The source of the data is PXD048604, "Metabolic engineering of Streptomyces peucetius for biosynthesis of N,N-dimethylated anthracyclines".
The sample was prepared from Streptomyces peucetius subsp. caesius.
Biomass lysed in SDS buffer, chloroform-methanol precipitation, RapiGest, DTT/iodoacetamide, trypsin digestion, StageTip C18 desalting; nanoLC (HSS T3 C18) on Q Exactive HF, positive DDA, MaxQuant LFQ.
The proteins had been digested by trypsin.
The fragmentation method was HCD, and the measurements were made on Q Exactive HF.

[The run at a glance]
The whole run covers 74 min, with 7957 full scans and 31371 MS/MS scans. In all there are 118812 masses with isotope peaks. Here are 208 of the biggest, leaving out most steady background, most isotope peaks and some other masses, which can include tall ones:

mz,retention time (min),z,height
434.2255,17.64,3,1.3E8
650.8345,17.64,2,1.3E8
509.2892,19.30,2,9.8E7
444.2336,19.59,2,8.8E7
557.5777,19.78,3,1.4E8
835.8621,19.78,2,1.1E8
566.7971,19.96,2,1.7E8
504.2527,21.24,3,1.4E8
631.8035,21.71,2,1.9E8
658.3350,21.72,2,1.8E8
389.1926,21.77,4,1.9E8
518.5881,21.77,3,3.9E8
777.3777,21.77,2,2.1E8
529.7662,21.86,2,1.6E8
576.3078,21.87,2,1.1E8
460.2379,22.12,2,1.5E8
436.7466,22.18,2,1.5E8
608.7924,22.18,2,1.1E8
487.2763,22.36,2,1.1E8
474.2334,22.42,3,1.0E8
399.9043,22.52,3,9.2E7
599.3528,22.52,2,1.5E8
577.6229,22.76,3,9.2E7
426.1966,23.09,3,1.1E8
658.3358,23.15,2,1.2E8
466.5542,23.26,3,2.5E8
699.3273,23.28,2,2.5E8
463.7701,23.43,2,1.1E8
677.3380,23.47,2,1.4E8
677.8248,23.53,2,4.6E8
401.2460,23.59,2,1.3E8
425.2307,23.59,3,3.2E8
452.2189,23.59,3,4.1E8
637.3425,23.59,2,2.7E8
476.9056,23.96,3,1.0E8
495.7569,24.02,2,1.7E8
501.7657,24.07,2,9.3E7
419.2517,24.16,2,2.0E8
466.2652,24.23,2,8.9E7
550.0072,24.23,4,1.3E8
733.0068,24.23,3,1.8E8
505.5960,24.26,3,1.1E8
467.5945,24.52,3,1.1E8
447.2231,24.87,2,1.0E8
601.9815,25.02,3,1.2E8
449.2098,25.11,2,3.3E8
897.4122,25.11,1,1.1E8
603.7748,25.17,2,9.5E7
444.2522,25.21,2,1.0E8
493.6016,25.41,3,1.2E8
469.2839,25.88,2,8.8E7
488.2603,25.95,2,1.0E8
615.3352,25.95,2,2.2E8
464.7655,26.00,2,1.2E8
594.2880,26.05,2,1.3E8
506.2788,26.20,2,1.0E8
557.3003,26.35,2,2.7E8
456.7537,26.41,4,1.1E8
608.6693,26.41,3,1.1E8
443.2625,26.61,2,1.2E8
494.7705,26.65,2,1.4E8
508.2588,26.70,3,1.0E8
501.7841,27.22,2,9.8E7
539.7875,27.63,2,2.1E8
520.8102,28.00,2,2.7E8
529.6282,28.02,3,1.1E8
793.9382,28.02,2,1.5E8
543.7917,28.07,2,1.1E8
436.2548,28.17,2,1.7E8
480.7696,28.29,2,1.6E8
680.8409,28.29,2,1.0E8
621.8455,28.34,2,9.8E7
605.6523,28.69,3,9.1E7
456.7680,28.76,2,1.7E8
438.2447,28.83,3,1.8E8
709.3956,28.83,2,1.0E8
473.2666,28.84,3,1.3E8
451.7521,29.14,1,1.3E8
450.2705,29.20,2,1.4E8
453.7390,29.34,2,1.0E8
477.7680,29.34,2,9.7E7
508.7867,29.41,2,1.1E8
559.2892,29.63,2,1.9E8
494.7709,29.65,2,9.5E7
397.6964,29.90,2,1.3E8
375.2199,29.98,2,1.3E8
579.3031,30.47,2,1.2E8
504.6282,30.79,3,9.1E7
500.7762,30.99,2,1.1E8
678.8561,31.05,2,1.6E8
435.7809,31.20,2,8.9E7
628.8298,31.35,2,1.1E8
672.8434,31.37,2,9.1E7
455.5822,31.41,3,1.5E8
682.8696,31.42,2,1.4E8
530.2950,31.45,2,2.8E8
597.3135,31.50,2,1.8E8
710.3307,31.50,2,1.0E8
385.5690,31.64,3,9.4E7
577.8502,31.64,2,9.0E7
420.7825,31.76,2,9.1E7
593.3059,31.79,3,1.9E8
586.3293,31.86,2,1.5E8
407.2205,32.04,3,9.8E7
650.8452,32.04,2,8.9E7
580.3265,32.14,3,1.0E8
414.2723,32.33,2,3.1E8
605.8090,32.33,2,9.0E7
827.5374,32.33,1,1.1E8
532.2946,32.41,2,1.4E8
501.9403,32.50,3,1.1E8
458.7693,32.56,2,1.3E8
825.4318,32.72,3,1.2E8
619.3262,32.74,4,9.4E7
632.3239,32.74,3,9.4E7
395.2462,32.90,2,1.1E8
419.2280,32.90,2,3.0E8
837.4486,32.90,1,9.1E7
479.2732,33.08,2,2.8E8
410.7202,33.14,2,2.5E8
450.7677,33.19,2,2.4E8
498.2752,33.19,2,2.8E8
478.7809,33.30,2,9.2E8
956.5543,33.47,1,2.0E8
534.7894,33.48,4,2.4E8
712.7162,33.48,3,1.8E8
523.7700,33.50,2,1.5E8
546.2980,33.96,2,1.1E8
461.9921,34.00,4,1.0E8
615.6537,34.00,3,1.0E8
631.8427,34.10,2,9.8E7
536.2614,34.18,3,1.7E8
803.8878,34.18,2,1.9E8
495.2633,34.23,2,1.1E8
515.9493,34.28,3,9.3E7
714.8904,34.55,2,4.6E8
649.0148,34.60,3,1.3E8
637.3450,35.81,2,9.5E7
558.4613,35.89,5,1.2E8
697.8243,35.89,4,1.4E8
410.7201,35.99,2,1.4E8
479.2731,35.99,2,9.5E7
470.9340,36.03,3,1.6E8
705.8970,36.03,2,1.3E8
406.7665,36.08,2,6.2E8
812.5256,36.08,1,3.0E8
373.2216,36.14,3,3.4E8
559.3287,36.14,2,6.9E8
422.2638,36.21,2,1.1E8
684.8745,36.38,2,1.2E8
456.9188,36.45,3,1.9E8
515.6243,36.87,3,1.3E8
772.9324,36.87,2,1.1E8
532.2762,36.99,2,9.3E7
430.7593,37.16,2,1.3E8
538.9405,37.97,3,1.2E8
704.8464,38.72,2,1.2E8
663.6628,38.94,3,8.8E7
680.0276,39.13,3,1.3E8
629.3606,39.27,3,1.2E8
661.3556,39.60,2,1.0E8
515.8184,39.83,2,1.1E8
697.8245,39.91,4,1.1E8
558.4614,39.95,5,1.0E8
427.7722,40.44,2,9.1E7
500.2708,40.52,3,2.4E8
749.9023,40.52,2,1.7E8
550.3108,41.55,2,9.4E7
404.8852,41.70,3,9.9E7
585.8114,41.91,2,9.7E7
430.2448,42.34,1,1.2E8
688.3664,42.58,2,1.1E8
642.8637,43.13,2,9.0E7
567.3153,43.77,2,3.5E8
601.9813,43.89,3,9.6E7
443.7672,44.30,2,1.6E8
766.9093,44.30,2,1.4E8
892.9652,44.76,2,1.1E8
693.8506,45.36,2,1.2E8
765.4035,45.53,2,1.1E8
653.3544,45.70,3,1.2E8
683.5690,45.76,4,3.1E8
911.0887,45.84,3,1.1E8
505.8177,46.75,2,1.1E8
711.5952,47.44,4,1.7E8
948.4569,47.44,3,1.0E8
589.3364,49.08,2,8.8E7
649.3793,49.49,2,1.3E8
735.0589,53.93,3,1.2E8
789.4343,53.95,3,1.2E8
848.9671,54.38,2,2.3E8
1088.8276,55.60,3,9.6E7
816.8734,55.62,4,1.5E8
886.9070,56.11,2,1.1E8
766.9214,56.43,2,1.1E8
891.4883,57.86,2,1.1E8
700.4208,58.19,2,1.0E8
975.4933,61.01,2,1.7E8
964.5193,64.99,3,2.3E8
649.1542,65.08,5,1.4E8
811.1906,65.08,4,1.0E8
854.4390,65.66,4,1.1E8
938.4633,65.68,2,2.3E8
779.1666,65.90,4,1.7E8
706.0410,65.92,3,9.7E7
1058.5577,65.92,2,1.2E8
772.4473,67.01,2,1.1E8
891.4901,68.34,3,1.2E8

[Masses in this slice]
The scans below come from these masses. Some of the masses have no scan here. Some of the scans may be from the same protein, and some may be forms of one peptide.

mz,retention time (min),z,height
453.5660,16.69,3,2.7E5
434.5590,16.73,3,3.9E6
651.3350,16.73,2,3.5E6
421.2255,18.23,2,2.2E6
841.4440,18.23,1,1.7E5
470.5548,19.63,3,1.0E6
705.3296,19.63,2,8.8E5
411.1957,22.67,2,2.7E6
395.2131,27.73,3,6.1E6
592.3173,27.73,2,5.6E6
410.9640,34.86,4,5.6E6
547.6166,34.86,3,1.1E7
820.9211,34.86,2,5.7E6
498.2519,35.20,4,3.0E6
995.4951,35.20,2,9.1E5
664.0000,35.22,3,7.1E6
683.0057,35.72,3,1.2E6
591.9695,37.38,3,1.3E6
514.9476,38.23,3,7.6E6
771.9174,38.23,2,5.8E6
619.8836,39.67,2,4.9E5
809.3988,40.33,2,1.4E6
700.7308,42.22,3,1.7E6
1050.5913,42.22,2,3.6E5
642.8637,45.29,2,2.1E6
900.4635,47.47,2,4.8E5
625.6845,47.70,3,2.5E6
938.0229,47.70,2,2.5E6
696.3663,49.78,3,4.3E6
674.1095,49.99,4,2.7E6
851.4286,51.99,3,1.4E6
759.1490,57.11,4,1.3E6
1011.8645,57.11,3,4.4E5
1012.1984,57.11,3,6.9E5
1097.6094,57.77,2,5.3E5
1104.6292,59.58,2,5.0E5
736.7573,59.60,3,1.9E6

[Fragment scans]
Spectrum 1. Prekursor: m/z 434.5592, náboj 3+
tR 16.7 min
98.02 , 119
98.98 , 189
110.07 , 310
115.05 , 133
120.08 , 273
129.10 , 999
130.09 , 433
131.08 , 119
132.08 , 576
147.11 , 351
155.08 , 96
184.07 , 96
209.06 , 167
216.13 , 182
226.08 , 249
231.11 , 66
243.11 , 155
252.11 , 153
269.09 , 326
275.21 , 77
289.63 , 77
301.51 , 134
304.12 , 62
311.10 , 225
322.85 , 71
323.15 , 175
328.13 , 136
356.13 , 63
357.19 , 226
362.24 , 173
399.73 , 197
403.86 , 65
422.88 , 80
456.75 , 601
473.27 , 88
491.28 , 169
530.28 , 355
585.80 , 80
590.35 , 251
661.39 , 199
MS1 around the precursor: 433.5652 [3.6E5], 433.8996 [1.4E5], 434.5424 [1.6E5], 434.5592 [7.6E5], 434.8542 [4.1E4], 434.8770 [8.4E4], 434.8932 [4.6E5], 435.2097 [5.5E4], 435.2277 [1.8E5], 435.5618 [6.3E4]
Interpretation: NQFGGHAVESKK
Reliability: secure
Protein: Decarboxylating 6-phosphogluconate dehydrogenase (gnd, A0ABY6I8G8)
Matched peaks: 110.07 (imm(H)), 115.05 (int. GG), 120.08 (imm(F)), 129.10 (y1-H2O), 130.09 (y1-NH3), 147.11 (y1), 216.13 (int. SK), 226.08 (b2-NH3), 243.11 (b2), 252.11 (int. GGH), 275.21 (y2), 323.15 (int. GGHA), 362.24 (y3), 399.73 (y7++), 456.75 (y9++), 473.27 (y4-H2O), 491.28 (y4), 530.28 (y10++), 585.80 (y11-NH3++), 590.35 (y5), 661.39 (y6)

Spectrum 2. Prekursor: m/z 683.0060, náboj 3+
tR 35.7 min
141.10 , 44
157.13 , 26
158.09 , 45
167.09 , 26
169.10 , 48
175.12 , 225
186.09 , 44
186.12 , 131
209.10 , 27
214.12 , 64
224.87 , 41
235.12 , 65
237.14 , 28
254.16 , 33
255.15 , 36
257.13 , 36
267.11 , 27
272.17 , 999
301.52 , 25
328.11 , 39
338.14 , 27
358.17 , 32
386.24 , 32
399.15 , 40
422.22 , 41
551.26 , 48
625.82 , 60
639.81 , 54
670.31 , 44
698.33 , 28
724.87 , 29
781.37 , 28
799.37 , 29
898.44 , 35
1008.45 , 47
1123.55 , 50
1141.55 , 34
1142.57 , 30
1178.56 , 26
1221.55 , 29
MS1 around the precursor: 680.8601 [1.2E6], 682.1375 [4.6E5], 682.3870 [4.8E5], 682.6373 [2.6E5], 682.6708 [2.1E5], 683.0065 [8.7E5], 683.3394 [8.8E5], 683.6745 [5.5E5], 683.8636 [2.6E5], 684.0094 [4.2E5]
Interpretation: (cam)-GVAHEFTVVSGHVAPDDPR
Reliability: favoured
Protein: Uroporphyrinogen-III C-methyltransferase (cobA, A0ABY6I2D4), if the peptide is right
Matched peaks: 141.10 (int. AP-CO), 158.09 (y1-NH3), 169.10 (int. AP), 175.12 (y1), 186.12 (a2), 209.10 (int. AH), 214.12 (b2), 237.14 (int. HV), 254.16 (y2-H2O), 255.15 (y2-NH3), 267.11 (int. HE), 272.17 (y2), 328.11 (int. PDD), 338.14 (int. AHE), 399.15 (int. APDD), 422.22 (b4), 551.26 (b5), 639.81 (b12++), 670.31 (y6), 698.33 (b6), 724.87 (b14++), 781.37 (b7-H2O), 799.37 (b7), 898.44 (b8), 1123.55 (b11-H2O), 1141.55 (b11)

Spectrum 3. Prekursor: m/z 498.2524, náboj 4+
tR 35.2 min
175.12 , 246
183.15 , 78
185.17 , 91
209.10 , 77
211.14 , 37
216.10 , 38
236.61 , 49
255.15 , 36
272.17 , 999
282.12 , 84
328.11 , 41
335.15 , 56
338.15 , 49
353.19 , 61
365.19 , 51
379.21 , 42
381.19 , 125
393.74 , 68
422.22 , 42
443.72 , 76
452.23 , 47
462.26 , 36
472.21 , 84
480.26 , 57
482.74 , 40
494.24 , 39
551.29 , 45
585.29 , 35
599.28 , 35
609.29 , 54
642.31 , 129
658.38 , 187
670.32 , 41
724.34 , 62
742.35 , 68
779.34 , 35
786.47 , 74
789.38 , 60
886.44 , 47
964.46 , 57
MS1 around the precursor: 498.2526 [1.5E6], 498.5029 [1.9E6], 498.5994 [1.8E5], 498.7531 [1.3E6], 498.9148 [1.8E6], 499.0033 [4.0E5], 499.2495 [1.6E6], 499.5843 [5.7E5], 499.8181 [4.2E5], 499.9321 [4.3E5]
Interpretation: GVAHEFTVVSGHVAPDDPR
Reliability: probable
Protein: Uroporphyrinogen-III C-methyltransferase (cobA, A0ABY6I2D4)
Matched peaks: 175.12 (y1), 209.10 (int. AH), 255.15 (y2-NH3), 272.17 (y2), 282.12 (int. SGH), 328.11 (int. PDD), 338.15 (int. AHE), 365.19 (b4), 381.19 (int. VSGH), 494.24 (b5), 599.28 (y5), 670.32 (y6), 724.34 (b7-H2O), 742.35 (b7)
Probably mixed in: TEHAGLPFGIHC(cam)R (3+, m/z 498.91): 472.21 (y3), 585.29 (y4), 642.31 (y5), 789.38 (y6), 886.44 (y7)

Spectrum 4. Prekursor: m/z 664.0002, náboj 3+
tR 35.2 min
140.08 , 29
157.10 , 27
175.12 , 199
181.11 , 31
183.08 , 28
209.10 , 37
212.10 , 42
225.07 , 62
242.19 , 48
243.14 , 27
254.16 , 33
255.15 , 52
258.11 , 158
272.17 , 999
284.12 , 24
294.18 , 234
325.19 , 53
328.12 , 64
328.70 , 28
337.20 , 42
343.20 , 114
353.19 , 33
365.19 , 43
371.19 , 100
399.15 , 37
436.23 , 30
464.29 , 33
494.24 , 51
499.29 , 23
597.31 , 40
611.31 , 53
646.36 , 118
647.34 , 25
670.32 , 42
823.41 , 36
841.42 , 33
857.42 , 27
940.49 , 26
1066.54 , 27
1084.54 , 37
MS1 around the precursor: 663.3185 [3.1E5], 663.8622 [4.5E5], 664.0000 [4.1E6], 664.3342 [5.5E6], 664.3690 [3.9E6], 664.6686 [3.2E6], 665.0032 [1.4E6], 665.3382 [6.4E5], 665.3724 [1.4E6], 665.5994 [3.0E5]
Same neutral mass as scan 3, in a different charge state and at about the same time. The peaks in common include that scan's b4, b5, y1, y2 and y6.
Interpretation: GVAHEFTVVSGHVAPDDPR
Reliability: secure
Protein: Uroporphyrinogen-III C-methyltransferase (cobA, A0ABY6I2D4)
Matched peaks: 157.10 (b2), 175.12 (y1), 181.11 (int. AH-CO), 209.10 (int. AH), 254.16 (y2-H2O), 255.15 (y2-NH3), 272.17 (y2), 284.12 (int. APD), 328.12 (int. PDD), 337.20 (a4), 343.20 (int. VVSG), 365.19 (b4), 399.15 (int. APDD), 494.24 (b5), 611.31 (b12++), 670.32 (y6), 823.41 (b8-H2O), 841.42 (b8), 940.49 (b9), 1066.54 (b11-H2O), 1084.54 (b11)

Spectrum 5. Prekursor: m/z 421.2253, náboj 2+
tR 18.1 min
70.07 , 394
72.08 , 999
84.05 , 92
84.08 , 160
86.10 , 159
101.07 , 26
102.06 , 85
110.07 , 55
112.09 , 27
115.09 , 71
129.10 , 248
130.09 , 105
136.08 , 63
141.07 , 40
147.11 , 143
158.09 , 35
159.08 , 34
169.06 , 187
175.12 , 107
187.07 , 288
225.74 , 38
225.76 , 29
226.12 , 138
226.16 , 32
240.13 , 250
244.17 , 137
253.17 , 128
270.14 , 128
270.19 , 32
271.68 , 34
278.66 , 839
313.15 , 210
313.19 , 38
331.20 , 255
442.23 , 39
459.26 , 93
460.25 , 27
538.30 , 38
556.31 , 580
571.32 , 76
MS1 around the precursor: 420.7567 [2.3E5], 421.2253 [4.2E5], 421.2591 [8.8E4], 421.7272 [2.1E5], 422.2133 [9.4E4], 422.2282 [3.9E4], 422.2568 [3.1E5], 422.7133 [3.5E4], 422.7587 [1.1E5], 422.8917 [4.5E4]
Interpretation: EGVPQSPK
Reliability: secure
Matched peaks: 70.07 (imm(P)), 72.08 (imm(V)), 84.05 (imm(E-H2O)), 84.08 (imm(K-NH3)), 101.07 (imm(Q)), 102.06 (a1), 129.10 (y1-H2O), 130.09 (y1-NH3), 147.11 (y1), 159.08 (a2), 169.06 (b2-H2O), 187.07 (b2), 226.12 (int. PQ), 226.16 (y2-H2O), 244.17 (y2), 270.14 (y5-NH3++), 278.66 (y5++), 313.15 (int. PQS), 313.19 (y3-H2O), 331.20 (y3), 442.23 (y4-NH3), 459.26 (y4), 538.30 (y5-H2O), 556.31 (y5)

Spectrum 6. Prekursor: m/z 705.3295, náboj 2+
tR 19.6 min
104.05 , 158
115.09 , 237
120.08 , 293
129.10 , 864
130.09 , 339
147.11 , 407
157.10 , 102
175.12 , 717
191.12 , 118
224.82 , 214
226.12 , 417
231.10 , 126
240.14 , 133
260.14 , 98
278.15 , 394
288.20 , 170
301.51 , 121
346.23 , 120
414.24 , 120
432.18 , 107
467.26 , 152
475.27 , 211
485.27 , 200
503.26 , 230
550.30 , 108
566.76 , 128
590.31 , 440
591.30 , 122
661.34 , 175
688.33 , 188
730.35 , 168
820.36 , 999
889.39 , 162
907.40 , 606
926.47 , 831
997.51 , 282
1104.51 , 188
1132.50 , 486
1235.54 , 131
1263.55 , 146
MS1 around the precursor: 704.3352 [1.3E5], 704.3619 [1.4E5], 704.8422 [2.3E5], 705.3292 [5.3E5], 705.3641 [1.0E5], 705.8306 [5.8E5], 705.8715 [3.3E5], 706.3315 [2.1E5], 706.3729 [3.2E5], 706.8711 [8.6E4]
Interpretation: FASRQDDSPQMK
Reliability: secure
Protein: Decarboxylating 6-phosphogluconate dehydrogenase (gnd, A0ABY6I8G8)
Matched peaks: 104.05 (imm(M)), 120.08 (imm(F)), 129.10 (y1-H2O), 130.09 (y1-NH3), 147.11 (y1), 191.12 (a2), 226.12 (int. PQ), 260.14 (y2-H2O), 278.15 (y2), 503.26 (y4), 566.76 (b10++), 590.31 (b5), 820.36 (b7), 889.39 (b8-H2O), 907.40 (b8), 1104.51 (y9), 1132.50 (b10), 1235.54 (a11), 1263.55 (b11)

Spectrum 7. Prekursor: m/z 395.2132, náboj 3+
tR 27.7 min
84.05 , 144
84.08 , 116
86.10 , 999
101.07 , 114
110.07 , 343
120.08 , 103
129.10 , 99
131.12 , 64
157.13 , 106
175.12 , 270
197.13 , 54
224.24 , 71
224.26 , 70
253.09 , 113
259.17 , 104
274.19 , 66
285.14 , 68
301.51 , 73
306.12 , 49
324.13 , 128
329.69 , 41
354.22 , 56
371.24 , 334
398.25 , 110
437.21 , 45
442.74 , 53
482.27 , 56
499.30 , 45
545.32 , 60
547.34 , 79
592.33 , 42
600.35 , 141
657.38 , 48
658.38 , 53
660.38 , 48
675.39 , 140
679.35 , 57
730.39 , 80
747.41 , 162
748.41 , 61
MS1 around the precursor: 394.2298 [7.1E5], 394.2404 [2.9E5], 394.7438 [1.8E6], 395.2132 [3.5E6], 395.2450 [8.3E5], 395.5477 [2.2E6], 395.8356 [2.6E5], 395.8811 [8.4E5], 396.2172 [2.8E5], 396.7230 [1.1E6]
Interpretation: LADHFTQPVR
Reliability: secure
Matched peaks: 84.05 (imm(Q-NH3)), 86.10 (imm(L/I)), 101.07 (imm(Q)), 110.07 (imm(H)), 120.08 (imm(F)), 157.13 (a2), 175.12 (y1), 197.13 (int. PV), 253.09 (int. DH), 274.19 (y2), 285.14 (int. HF), 324.13 (int. ADH), 354.22 (y3-NH3), 371.24 (y3), 437.21 (b4), 442.74 (y7++), 482.27 (y4-NH3), 499.30 (y4), 600.35 (y5), 730.39 (y6-NH3), 747.41 (y6)

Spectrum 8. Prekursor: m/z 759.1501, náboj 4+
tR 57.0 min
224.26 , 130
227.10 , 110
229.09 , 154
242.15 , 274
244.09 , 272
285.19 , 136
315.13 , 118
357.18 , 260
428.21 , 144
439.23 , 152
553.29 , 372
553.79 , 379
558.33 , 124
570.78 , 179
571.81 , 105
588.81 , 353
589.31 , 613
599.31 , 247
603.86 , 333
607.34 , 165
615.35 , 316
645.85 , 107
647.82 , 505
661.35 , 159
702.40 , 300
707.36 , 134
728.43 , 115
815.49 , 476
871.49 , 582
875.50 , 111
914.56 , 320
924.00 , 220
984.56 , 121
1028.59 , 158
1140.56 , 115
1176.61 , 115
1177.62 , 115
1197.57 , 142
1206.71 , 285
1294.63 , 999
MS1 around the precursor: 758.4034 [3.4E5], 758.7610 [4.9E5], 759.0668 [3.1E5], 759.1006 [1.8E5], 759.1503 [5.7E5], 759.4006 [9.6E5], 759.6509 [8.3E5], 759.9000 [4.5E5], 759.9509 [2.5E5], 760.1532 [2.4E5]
Interpretation: FGRLDILVNNAADGALVPGPEVTDSHLDK
Reliability: probable
Matched peaks: 242.15 (int. GAL), 244.09 (int. ADG), 315.13 (int. AADG), 357.18 (int. DGAL), 570.78 (y10++), 571.81 (b10++), 589.31 (b5), 599.31 (y5), 607.34 (b11++), 647.82 (y12++), 702.40 (b6), 914.56 (b8), 1028.59 (b9), 1140.56 (y10), 1197.57 (y11), 1294.63 (y12)

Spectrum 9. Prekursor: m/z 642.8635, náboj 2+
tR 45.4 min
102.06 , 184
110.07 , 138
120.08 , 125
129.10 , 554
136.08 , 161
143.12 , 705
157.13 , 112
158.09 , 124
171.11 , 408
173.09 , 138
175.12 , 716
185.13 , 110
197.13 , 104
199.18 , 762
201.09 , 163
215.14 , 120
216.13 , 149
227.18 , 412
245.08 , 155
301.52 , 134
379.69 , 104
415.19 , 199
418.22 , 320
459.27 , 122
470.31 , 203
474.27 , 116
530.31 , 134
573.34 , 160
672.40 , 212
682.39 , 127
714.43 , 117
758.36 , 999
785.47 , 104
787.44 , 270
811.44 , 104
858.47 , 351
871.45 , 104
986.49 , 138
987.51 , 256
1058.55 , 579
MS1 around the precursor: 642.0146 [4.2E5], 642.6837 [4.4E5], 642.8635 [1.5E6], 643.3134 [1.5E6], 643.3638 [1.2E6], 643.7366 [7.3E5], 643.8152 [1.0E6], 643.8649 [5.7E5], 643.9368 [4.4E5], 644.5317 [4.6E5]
Interpretation: LLAEADVVIADR
Reliability: secure
Protein: Uroporphyrinogen-III C-methyltransferase (cobA, A0ABY6I2D4)
Matched peaks: 102.06 (imm(E)), 158.09 (y1-NH3), 175.12 (y1), 199.18 (a2), 227.18 (b2), 415.19 (int. EADV), 474.27 (y4), 573.34 (y5), 672.40 (y6), 787.44 (y7), 858.47 (y8), 987.51 (y9), 1058.55 (y10)
Probably mixed in: RLTVPDEEQAAALAVAGGR (3+, m/z 642.01): 459.27 (y5), 470.31 (b4), 530.31 (y6), 682.39 (b6), 714.43 (y8), 785.47 (y9), 811.44 (b7)

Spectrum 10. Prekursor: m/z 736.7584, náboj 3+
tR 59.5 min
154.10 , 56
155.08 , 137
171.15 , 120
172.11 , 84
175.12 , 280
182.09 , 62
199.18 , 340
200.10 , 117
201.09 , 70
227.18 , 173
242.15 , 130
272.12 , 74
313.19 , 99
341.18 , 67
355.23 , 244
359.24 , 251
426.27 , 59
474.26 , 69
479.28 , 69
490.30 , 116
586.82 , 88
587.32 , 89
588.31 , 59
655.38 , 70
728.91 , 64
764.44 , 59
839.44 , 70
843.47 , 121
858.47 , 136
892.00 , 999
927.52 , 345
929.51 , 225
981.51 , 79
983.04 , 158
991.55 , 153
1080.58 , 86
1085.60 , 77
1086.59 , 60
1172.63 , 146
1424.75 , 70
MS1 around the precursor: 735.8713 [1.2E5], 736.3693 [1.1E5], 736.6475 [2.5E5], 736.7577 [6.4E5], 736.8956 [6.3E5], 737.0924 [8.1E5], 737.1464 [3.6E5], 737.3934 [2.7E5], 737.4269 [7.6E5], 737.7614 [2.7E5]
Interpretation: LLQAPGTAFLVVAAPERDALR
Reliability: secure
Protein: ArsA family ATPase (OGH68_20020, A0ABY6IC39)
Matched peaks: 155.08 (int. PG), 172.11 (int. QA-CO), 175.12 (y1), 199.18 (a2), 200.10 (int. QA), 227.18 (b2), 242.15 (int. LQ), 313.19 (int. LQA), 355.23 (b3), 359.24 (y3), 426.27 (b4), 474.26 (y4), 587.32 (int. PGTAFL), 655.38 (y12++), 728.91 (y13++), 764.44 (y14++), 839.44 (y7-NH3), 843.47 (y16++), 892.00 (y17++), 981.51 (y9-NH3), 983.04 (y19-NH3++), 991.55 (y19++), 1080.58 (y10-NH3)

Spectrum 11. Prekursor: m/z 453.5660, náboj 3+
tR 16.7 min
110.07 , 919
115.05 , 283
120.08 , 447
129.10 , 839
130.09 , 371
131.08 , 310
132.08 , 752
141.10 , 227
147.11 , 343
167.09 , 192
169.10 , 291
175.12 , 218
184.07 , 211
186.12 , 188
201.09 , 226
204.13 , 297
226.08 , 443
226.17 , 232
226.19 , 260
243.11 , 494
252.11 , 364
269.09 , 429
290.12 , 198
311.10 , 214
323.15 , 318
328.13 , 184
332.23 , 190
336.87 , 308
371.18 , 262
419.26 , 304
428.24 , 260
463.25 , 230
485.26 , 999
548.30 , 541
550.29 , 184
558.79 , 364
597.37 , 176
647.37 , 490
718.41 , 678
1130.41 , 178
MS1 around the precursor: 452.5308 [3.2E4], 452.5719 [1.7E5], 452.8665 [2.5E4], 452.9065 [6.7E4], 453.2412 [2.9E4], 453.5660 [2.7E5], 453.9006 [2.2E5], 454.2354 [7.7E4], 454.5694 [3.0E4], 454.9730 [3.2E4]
Against scan 1, the neutral mass is about 57.02 Da heavier. Recurring here: scan 1's b2 and y1. Moved by the same mass: scan 1's y2 to 332.23, y3 to 419.26, y4 to 548.30, y5 to 647.37, y6 to 718.41.
Interpretation: NQFGGHAVESK(cam)K
Reliability: favoured
Protein: Decarboxylating 6-phosphogluconate dehydrogenase (gnd, A0ABY6I8G8), if the peptide is right
Matched peaks: 110.07 (imm(H)), 115.05 (int. GG), 120.08 (imm(F)), 129.10 (y1-H2O), 130.09 (y1-NH3), 147.11 (y1), 226.08 (b2-NH3), 243.11 (b2), 252.11 (int. GGH), 323.15 (int. GGHA), 332.23 (y2), 419.26 (y3), 428.24 (y7++), 485.26 (y9++), 548.30 (y4), 550.29 (y10-NH3++), 558.79 (y10++), 647.37 (y5), 718.41 (y6)

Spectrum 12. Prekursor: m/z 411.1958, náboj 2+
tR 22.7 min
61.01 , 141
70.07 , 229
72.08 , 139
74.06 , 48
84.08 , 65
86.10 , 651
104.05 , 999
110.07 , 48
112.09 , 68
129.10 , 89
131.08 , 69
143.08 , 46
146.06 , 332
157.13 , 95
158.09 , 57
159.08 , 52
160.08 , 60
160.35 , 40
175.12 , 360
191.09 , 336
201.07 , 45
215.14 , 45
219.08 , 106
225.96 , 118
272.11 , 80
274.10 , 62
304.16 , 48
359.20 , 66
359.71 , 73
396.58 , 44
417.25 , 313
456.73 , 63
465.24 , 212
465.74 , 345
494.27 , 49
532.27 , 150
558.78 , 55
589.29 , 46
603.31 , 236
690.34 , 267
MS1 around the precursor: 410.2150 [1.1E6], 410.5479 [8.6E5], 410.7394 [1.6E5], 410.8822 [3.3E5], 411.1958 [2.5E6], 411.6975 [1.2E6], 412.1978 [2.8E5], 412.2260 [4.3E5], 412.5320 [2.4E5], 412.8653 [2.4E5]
Interpretation: MSADLER
Reliability: secure
Protein: Phosphate-specific transport system accessory protein PhoU (phoU, A0ABY6IB56)
Matched peaks: 86.10 (imm(L/I)), 104.05 (imm(M)), 112.09 (imm(R-NH3)), 131.08 (int. SA-CO), 158.09 (y1-NH3), 159.08 (int. SA), 175.12 (y1), 191.09 (a2), 201.07 (b2-H2O), 219.08 (b2), 272.11 (b3-H2O), 274.10 (int. SAD), 304.16 (y2), 417.25 (y3), 532.27 (y4), 603.31 (y5), 690.34 (y6)

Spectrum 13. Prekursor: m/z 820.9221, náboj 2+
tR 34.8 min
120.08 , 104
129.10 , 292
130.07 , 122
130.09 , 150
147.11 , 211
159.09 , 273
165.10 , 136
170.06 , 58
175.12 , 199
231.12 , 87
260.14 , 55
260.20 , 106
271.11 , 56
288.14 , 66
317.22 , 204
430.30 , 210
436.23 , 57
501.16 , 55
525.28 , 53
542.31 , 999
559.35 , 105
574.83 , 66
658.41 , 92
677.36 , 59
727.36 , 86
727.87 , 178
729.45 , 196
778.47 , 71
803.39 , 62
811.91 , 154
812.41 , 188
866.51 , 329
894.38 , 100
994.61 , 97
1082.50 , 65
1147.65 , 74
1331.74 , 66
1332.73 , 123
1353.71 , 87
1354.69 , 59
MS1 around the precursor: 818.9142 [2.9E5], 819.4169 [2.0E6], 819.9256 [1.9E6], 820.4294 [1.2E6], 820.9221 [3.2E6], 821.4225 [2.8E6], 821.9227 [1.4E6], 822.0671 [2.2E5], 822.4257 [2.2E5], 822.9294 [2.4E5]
Interpretation: WTDDEKHAVELGLK
Reliability: secure
Protein: Decarboxylating 6-phosphogluconate dehydrogenase (gnd, A0ABY6I8G8)
Matched peaks: 129.10 (y1-H2O), 130.09 (y1-NH3), 147.11 (y1), 159.09 (imm(W)), 260.14 (a2), 260.20 (y2), 288.14 (b2), 317.22 (y3), 430.30 (y4), 559.35 (y5), 658.41 (y6), 677.36 (y12++), 727.87 (y13++), 729.45 (y7), 811.91 (parent-H2O++), 812.41 (parent-NH3++), 866.51 (y8), 894.38 (b7-H2O), 994.61 (y9), 1082.50 (b9), 1353.71 (y12)

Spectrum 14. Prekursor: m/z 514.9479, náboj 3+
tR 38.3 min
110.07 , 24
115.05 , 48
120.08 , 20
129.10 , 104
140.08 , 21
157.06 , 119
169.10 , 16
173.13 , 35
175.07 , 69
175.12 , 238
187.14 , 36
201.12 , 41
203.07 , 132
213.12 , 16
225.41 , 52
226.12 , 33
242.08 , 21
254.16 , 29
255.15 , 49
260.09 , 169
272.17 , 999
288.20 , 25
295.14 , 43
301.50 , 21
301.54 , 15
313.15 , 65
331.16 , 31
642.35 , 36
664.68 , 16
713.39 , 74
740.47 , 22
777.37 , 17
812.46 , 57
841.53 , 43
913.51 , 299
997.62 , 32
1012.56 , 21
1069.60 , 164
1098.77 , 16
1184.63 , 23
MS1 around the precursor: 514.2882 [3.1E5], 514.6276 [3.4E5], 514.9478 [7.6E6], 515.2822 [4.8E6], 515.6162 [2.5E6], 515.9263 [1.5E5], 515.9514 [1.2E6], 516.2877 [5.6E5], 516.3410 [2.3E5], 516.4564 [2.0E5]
Interpretation: SDGVTVAVLTGRDPR
Reliability: probable
Protein: Uroporphyrinogen-III C-methyltransferase (cobA, A0ABY6I2D4)
Matched peaks: 173.13 (int. VT-CO), 175.07 (a2), 175.12 (y1), 201.12 (int. VT), 203.07 (b2), 242.08 (b3-H2O), 254.16 (y2-H2O), 255.15 (y2-NH3), 260.09 (b3), 272.17 (y2)

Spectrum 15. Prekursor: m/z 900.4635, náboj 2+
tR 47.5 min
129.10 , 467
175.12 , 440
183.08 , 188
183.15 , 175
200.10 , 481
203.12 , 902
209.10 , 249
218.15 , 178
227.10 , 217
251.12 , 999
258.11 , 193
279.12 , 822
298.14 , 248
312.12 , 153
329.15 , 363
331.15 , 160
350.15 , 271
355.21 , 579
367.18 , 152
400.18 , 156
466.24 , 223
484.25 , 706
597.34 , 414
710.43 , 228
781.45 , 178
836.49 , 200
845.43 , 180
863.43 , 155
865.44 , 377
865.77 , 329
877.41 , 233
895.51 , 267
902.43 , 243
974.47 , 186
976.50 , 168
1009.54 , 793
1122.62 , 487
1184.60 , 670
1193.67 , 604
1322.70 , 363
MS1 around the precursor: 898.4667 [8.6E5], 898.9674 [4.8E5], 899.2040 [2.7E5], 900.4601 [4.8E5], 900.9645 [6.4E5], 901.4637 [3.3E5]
Interpretation: FMAQEAINNALIEHAK
Reliability: secure
Protein: Uroporphyrinogen-III C-methyltransferase (cobA, A0ABY6I2D4)
Matched peaks: 129.10 (y1-H2O), 200.10 (int. AQ), 209.10 (int. HA), 218.15 (y2), 251.12 (a2), 258.11 (int. QE), 279.12 (b2), 329.15 (int. AQE), 331.15 (int. MAQ), 350.15 (b3), 355.21 (y3), 400.18 (int. AQEA), 466.24 (y4-H2O), 484.25 (y4), 597.34 (y5), 710.43 (y6), 781.45 (y7), 1009.54 (y9), 1122.62 (y10), 1193.67 (y11), 1322.70 (y12)

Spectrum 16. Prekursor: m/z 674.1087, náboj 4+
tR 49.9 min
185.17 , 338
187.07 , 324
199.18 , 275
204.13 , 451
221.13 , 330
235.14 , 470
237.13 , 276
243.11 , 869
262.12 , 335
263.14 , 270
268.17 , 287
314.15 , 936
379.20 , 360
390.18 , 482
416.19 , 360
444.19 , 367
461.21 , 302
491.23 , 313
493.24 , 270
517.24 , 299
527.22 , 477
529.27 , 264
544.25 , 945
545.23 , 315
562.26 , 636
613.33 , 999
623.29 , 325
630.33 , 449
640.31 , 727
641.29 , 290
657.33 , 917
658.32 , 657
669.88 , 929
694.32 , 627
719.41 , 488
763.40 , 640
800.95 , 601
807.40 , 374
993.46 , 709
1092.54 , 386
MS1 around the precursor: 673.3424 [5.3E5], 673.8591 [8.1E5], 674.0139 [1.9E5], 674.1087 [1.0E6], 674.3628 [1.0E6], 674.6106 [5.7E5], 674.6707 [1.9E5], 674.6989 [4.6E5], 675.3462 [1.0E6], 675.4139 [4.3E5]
Interpretation: none found

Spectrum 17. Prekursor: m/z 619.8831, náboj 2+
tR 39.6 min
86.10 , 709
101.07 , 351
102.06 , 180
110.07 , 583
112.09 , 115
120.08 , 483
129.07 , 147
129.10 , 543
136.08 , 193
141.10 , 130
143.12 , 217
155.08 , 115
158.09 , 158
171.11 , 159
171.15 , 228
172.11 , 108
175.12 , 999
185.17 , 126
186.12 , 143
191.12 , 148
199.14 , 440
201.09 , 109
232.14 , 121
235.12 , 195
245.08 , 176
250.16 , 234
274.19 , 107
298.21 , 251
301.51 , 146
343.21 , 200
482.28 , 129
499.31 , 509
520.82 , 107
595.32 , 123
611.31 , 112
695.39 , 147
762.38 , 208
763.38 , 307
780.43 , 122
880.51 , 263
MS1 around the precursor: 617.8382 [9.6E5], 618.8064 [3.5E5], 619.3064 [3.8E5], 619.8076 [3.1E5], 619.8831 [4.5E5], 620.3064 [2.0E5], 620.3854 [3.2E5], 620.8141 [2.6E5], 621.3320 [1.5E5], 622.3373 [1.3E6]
Interpretation: VVVLTIDPARR
Reliability: favoured
Protein: ArsA family ATPase (OGH68_20020, A0ABY6IC39), if the peptide is right
Matched peaks: 86.10 (imm(L/I)), 112.09 (imm(R-NH3)), 158.09 (y1-NH3), 171.15 (a2), 175.12 (y1), 199.14 (b2), 298.21 (b3), 482.28 (y4-NH3), 499.31 (y4), 520.82 (y9++)

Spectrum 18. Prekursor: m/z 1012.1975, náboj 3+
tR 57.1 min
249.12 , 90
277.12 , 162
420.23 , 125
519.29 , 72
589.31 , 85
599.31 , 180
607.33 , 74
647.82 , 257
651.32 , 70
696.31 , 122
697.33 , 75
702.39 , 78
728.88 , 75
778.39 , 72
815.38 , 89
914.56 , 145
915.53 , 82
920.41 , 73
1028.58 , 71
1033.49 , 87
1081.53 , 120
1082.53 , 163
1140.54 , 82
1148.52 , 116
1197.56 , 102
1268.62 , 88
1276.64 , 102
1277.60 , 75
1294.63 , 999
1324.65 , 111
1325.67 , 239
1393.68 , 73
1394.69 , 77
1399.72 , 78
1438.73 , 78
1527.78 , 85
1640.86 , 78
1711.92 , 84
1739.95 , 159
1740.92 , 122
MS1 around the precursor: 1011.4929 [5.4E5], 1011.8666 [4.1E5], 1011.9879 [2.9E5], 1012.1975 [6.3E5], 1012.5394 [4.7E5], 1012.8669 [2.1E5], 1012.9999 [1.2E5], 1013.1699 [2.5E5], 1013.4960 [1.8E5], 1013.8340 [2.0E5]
Interpretation: FGRLDILVNNAADGALVPGPEVTDSHLDK via the M+1 peak
Reliability: secure
Matched peaks: 589.31 (b5), 599.31 (y5), 607.33 (b11++), 647.82 (y12++), 702.39 (b6), 728.88 (b14++), 815.38 (y7), 914.56 (b8), 1028.58 (b9), 1140.54 (y10), 1197.56 (y11), 1276.64 (y12-H2O), 1277.60 (y12-NH3), 1294.63 (y12), 1393.68 (y13), 1394.69 (y13 isotope), 1399.72 (b13), 1438.73 (b14-H2O), 1527.78 (b15), 1640.86 (b16), 1739.95 (b17)

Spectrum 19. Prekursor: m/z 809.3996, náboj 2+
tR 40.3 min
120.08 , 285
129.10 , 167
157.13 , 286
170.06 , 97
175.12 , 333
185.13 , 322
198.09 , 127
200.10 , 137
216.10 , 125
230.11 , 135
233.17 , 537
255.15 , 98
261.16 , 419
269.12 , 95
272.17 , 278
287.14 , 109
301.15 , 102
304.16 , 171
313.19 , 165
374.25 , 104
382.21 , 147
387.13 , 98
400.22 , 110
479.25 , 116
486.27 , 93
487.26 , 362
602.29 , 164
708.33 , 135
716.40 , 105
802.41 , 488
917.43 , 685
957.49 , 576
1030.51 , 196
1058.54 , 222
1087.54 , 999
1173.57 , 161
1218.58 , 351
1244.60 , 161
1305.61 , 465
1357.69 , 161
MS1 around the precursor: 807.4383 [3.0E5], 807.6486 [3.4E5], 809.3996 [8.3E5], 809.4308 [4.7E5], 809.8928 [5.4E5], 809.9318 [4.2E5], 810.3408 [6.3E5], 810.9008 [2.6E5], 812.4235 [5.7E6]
Interpretation: LAQSMGIDSLDNTPR
Reliability: secure
Protein: ArsA family ATPase (OGH68_20020, A0ABY6IC39)
Matched peaks: 157.13 (a2), 175.12 (y1), 185.13 (b2), 198.09 (int. QS-H2O), 200.10 (int. AQ), 216.10 (int. QS), 255.15 (y2-NH3), 269.12 (int. AQS-H2O), 272.17 (y2), 287.14 (int. AQS), 313.19 (b3), 382.21 (b4-H2O), 400.22 (b4), 487.26 (y4), 602.29 (y5), 708.33 (y13-H2O++), 802.41 (y7), 917.43 (y8), 1030.51 (y9), 1087.54 (y10), 1218.58 (y11), 1305.61 (y12)
Probably mixed in: FILADTPGHVQYTR (2+, m/z 809.43): 261.16 (b2), 957.49 (y8), 1058.54 (y9), 1173.57 (y10), 1244.60 (y11), 1357.69 (y12)

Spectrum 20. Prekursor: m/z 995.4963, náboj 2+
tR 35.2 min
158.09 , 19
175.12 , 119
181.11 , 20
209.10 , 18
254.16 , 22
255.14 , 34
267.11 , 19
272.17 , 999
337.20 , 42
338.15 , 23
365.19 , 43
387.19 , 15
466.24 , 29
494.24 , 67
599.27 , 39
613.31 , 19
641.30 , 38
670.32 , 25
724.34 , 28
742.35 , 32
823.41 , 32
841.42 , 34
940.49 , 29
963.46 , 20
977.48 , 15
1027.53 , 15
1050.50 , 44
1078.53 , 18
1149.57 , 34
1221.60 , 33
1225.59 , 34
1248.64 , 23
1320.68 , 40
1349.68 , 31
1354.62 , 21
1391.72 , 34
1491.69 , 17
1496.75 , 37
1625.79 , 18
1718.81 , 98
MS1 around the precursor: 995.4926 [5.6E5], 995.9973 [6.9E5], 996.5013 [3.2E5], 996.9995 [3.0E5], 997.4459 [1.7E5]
Same neutral mass as scan 4, in a different charge state and at about the same time. Shared peaks include that scan's b4, b5, b8, b9, y1, y2 and y6.
Interpretation: GVAHEFTVVSGHVAPDDPR
Reliability: secure
Protein: Uroporphyrinogen-III C-methyltransferase (cobA, A0ABY6I2D4)
Matched peaks: 158.09 (y1-NH3), 175.12 (y1), 181.11 (int. AH-CO), 209.10 (int. AH), 254.16 (y2-H2O), 255.14 (y2-NH3), 267.11 (int. HE), 272.17 (y2), 337.20 (a4), 338.15 (int. AHE), 365.19 (b4), 387.19 (y3), 466.24 (a5), 494.24 (b5), 599.27 (y5), 613.31 (a6), 641.30 (b6), 670.32 (y6), 724.34 (b7-H2O), 742.35 (b7), 823.41 (b8-H2O), 841.42 (b8), 940.49 (b9), 963.46 (y9), 1027.53 (b10), 1050.50 (y10), 1149.57 (y11), 1221.60 (b12), 1248.64 (y12), 1320.68 (b13), 1349.68 (y13), 1391.72 (b14), 1496.75 (y14), 1625.79 (y15), 1718.81 (b17)

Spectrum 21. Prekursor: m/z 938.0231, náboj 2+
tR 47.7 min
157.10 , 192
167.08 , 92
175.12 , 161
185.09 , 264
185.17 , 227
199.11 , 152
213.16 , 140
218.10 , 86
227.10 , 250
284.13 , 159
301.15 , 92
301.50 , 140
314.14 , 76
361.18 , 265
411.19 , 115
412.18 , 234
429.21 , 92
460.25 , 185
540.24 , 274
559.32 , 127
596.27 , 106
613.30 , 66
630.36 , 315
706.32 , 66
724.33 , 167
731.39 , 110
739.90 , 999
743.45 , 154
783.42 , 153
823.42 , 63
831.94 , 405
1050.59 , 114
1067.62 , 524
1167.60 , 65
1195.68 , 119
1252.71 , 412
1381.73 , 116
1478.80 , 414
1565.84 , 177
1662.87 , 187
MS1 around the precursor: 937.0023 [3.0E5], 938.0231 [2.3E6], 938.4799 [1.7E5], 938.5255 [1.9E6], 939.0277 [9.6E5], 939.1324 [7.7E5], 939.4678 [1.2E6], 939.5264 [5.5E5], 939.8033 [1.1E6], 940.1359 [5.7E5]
Interpretation: VLPSPEGQQPVIAVVGER
Reliability: secure
Matched peaks: 157.10 (int. VG), 167.08 (int. PS-H2O), 175.12 (y1), 185.09 (int. PS), 185.17 (a2), 199.11 (int. PE-CO), 213.16 (b2), 227.10 (int. PE), 284.13 (int. PEG), 361.18 (y3), 411.19 (int. PSPE), 412.18 (int. PEGQ), 460.25 (y4), 540.24 (int. PEGQQ), 559.32 (y5), 596.27 (int. PSPEGQ), 630.36 (y6), 731.39 (y14-NH3++), 739.90 (y14++), 743.45 (y7), 783.42 (y15++), 823.42 (y16-NH3++), 831.94 (y16++), 1050.59 (y10-NH3), 1067.62 (y10), 1195.68 (y11), 1252.71 (y12), 1381.73 (y13), 1478.80 (y14), 1565.84 (y15), 1662.87 (y16)

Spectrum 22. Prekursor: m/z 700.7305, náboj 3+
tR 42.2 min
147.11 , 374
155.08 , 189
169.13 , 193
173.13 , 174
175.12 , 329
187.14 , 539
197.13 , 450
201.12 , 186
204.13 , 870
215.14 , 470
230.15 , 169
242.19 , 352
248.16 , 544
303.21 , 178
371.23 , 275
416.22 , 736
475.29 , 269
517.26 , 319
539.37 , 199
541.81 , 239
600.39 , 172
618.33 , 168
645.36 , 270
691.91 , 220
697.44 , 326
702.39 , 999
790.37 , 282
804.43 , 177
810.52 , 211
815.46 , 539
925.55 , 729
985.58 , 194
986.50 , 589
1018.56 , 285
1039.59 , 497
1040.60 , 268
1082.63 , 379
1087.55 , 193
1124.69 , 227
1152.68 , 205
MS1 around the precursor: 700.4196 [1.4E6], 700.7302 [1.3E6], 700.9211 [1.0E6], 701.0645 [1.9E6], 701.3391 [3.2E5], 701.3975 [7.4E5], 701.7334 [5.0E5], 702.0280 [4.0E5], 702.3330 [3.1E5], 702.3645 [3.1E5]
Interpretation: ITVGIKYDQPGLGLKTPDGK
Reliability: secure
Matched peaks: 147.11 (y1), 155.08 (int. PG), 173.13 (int. TV-CO), 187.14 (a2), 197.13 (b2-H2O), 201.12 (int. TV), 204.13 (y2), 215.14 (b2), 230.15 (int. KT), 242.19 (int. IK), 371.23 (b4), 416.22 (y4), 517.26 (y5), 541.81 (y11++), 645.36 (y6), 815.46 (y8), 985.58 (y10), 1018.56 (b9), 1082.63 (y11)
Probably mixed in: RVIAVSAIDNLTK (2+, m/z 700.42): 248.16 (y2), 475.29 (y4), 539.37 (b5), 697.44 (b7), 810.52 (b8), 925.55 (b9), 1039.59 (b10), 1152.68 (b11)

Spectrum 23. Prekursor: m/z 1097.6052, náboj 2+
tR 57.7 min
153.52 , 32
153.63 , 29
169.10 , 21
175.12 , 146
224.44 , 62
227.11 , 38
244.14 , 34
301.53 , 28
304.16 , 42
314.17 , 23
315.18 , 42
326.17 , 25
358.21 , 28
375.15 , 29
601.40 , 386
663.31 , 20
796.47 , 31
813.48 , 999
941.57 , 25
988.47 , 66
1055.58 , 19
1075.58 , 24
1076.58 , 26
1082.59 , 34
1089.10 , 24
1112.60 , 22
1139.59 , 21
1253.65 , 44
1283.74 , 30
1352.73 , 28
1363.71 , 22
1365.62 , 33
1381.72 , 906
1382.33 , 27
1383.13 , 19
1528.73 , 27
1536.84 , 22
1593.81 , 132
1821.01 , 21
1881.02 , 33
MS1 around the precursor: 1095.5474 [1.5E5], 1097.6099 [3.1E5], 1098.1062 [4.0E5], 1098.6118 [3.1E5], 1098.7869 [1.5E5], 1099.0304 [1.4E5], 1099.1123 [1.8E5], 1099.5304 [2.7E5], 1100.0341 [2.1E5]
Interpretation: SRAPFVALVGGGPGDPDLITVR
Reliability: probable
Protein: Uroporphyrinogen-III C-methyltransferase (cobA, A0ABY6I2D4)
Matched peaks: 169.10 (int. AP), 175.12 (y1), 227.11 (b2-NH3), 244.14 (b2), 315.18 (b3), 326.17 (int. PDL), 358.21 (y3-NH3), 601.40 (y5), 796.47 (y7-NH3), 813.48 (y7), 941.57 (b9), 1055.58 (b11), 1082.59 (y10), 1089.10 (parent-NH3++), 1139.59 (y11), 1253.65 (y13), 1352.73 (y14), 1363.71 (b15-H2O), 1381.72 (b15), 1536.84 (y16), 1593.81 (b17)

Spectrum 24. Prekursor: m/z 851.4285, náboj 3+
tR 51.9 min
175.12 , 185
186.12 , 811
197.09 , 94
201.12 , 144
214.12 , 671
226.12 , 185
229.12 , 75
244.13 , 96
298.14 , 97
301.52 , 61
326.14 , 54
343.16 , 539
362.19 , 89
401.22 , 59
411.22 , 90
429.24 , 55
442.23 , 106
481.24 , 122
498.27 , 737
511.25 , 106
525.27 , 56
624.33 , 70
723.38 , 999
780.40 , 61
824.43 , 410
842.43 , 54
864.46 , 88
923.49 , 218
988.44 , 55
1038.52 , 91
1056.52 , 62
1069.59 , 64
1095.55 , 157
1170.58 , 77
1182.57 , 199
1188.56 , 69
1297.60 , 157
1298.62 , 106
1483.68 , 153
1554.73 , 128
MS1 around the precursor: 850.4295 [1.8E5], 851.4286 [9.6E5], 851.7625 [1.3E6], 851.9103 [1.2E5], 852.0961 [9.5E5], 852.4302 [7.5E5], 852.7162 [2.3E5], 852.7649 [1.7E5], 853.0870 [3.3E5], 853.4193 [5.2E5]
Interpretation: NVEVSIIDKAWDSGDVTPQPPER
Reliability: secure
Matched peaks: 175.12 (y1), 186.12 (a2), 197.09 (b2-NH3), 201.12 (int. SI), 214.12 (b2), 226.12 (int. PQ), 229.12 (int. VE), 244.13 (int. DK), 326.14 (b3-NH3), 343.16 (b3), 362.19 (y6++), 401.22 (y3), 429.24 (int. EVSI), 442.23 (b4), 481.24 (y4-NH3), 498.27 (y4), 511.25 (b5-H2O), 624.33 (b6-H2O), 723.38 (y6), 824.43 (y7), 923.49 (y8), 1038.52 (y9), 1069.59 (b10), 1095.55 (y10), 1182.57 (y11), 1297.60 (y12), 1483.68 (y13), 1554.73 (y14)

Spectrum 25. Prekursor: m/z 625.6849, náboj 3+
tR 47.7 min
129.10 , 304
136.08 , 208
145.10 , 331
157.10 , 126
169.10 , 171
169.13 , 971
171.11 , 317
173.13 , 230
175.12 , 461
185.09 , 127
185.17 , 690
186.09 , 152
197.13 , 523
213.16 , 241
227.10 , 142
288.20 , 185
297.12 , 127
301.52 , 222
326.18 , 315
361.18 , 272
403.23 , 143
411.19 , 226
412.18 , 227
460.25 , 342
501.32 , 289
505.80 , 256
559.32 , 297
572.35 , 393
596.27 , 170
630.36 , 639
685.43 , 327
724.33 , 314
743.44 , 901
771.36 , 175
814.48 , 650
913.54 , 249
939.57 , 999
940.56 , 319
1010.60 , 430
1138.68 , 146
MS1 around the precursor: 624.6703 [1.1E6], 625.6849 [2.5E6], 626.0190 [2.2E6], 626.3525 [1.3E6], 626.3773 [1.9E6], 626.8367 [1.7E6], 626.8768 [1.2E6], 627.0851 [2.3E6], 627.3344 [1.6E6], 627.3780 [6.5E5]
The same neutral mass as scan 21, in a different charge state and at about the same time. Recurring here: that scan's b2, y1, y3, y4, y5, y6 and y7.
Interpretation: VLPSPEGQQPVIAVVGER
Reliability: probable
Matched peaks: 175.12 (y1), 185.17 (a2), 213.16 (b2), 361.18 (y3), 411.19 (int. PSPE), 412.18 (int. PEGQ), 460.25 (y4), 559.32 (y5), 596.27 (int. PSPEGQ), 630.36 (y6), 743.44 (y7), 939.57 (y9)
Probably mixed in: IGAPVELAGVAVR (2+, m/z 626.38): 171.11 (b2), 501.32 (y5), 572.35 (y6), 685.43 (y7), 814.48 (y8), 1010.60 (y10)

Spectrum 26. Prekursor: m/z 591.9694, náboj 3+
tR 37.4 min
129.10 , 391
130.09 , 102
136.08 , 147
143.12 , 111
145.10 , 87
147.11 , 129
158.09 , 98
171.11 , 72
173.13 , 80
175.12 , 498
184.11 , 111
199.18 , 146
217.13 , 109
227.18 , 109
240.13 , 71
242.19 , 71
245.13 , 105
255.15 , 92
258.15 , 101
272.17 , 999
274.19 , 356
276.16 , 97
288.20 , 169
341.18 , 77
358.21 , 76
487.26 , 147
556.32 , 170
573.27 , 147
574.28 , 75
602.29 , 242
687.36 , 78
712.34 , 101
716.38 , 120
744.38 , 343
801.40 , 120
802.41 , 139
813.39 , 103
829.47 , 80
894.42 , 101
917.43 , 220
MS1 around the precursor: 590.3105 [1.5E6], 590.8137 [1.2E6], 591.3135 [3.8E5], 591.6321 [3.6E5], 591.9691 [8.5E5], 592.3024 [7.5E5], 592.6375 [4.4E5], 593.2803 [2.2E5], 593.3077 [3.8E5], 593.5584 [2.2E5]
Relative to scan 19, this peptide measures about 156.10 Da heavier. The peaks in common include that scan's y1, y2, y4, y5, y7 and y8. Shifted by that mass: that scan's b4 to 556.32 (b5 here).
Interpretation: RLAQSMGIDSLDNTPR
Reliability: secure
Protein: ArsA family ATPase (OGH68_20020, A0ABY6IC39)
Matched peaks: 143.12 (int. GI-CO), 158.09 (y1-NH3), 171.11 (int. GI), 175.12 (y1), 255.15 (y2-NH3), 272.17 (y2), 487.26 (y4), 556.32 (b5), 602.29 (y5), 687.36 (b6), 716.38 (a7), 744.38 (b7), 802.41 (y7), 917.43 (y8)

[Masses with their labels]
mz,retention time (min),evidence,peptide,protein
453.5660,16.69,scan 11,NQFGGHAVESK(cam)K (uncertain),"gnd, if the peptide is right"
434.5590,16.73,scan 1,NQFGGHAVESKK,gnd
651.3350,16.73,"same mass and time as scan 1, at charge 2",NQFGGHAVESKK,gnd
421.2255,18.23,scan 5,EGVPQSPK,-
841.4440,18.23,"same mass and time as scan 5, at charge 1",EGVPQSPK,-
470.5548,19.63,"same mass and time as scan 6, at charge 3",FASRQDDSPQMK,gnd
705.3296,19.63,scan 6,FASRQDDSPQMK,gnd
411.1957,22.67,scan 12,MSADLER,phoU
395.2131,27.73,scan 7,LADHFTQPVR,-
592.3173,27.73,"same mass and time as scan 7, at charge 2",LADHFTQPVR,-
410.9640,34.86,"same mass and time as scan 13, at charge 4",WTDDEKHAVELGLK,gnd
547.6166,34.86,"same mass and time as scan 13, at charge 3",WTDDEKHAVELGLK,gnd
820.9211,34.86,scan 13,WTDDEKHAVELGLK,gnd
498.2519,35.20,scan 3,GVAHEFTVVSGHVAPDDPR,cobA
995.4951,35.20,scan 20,GVAHEFTVVSGHVAPDDPR,cobA
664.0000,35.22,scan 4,GVAHEFTVVSGHVAPDDPR,cobA
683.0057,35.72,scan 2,(cam)-GVAHEFTVVSGHVAPDDPR (uncertain),"cobA, if the peptide is right"
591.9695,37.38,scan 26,RLAQSMGIDSLDNTPR,ArsA family ATPase (A0ABY6IC39)
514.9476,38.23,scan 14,SDGVTVAVLTGRDPR,cobA
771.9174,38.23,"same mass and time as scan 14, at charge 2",SDGVTVAVLTGRDPR,cobA
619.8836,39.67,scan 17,VVVLTIDPARR (uncertain),"ArsA family ATPase (A0ABY6IC39), if the peptide is right"
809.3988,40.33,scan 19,LAQSMGIDSLDNTPR,ArsA family ATPase (A0ABY6IC39)
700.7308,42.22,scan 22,ITVGIKYDQPGLGLKTPDGK,-
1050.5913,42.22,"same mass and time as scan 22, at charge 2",ITVGIKYDQPGLGLKTPDGK,-
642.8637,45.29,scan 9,LLAEADVVIADR,cobA
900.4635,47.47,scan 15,FMAQEAINNALIEHAK,cobA
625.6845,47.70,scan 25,VLPSPEGQQPVIAVVGER,-
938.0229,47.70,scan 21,VLPSPEGQQPVIAVVGER,-
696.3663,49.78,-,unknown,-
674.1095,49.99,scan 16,unknown,-
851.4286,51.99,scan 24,NVEVSIIDKAWDSGDVTPQPPER,-
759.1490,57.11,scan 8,FGRLDILVNNAADGALVPGPEVTDSHLDK,-
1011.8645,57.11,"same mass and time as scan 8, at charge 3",FGRLDILVNNAADGALVPGPEVTDSHLDK,-
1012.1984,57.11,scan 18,FGRLDILVNNAADGALVPGPEVTDSHLDK via the M+1 peak,-
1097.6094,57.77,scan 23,SRAPFVALVGGGPGDPDLITVR,cobA
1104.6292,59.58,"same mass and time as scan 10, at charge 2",LLQAPGTAFLVVAAPERDALR,ArsA family ATPase (A0ABY6IC39)
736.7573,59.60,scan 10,LLQAPGTAFLVVAAPERDALR,ArsA family ATPase (A0ABY6IC39)

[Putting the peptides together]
- Scans 1, 6 and 13: 3 peptides of Decarboxylating 6-phosphogluconate dehydrogenase (gnd, A0ABY6I8G8). These scans cover residues 89-102, 263-274 and 281-292 of its 292 residues. Scan 11 may belong here too.
- Scans 3, 4, 9, 14, 15, 20 and 23: 5 peptides of Uroporphyrinogen-III C-methyltransferase (cobA, A0ABY6I2D4). These scans cover residues 128-142, 167-188, 192-203, 230-245 and 302-320 of its 410 residues. Scan 2 may belong here too.
- Scans 10, 19 and 26: 3 peptides of ArsA family ATPase (OGH68_20020, A0ABY6IC39). These scans cover residues 61-76 and 262-282 of its 472 residues. Scan 17 may belong here too.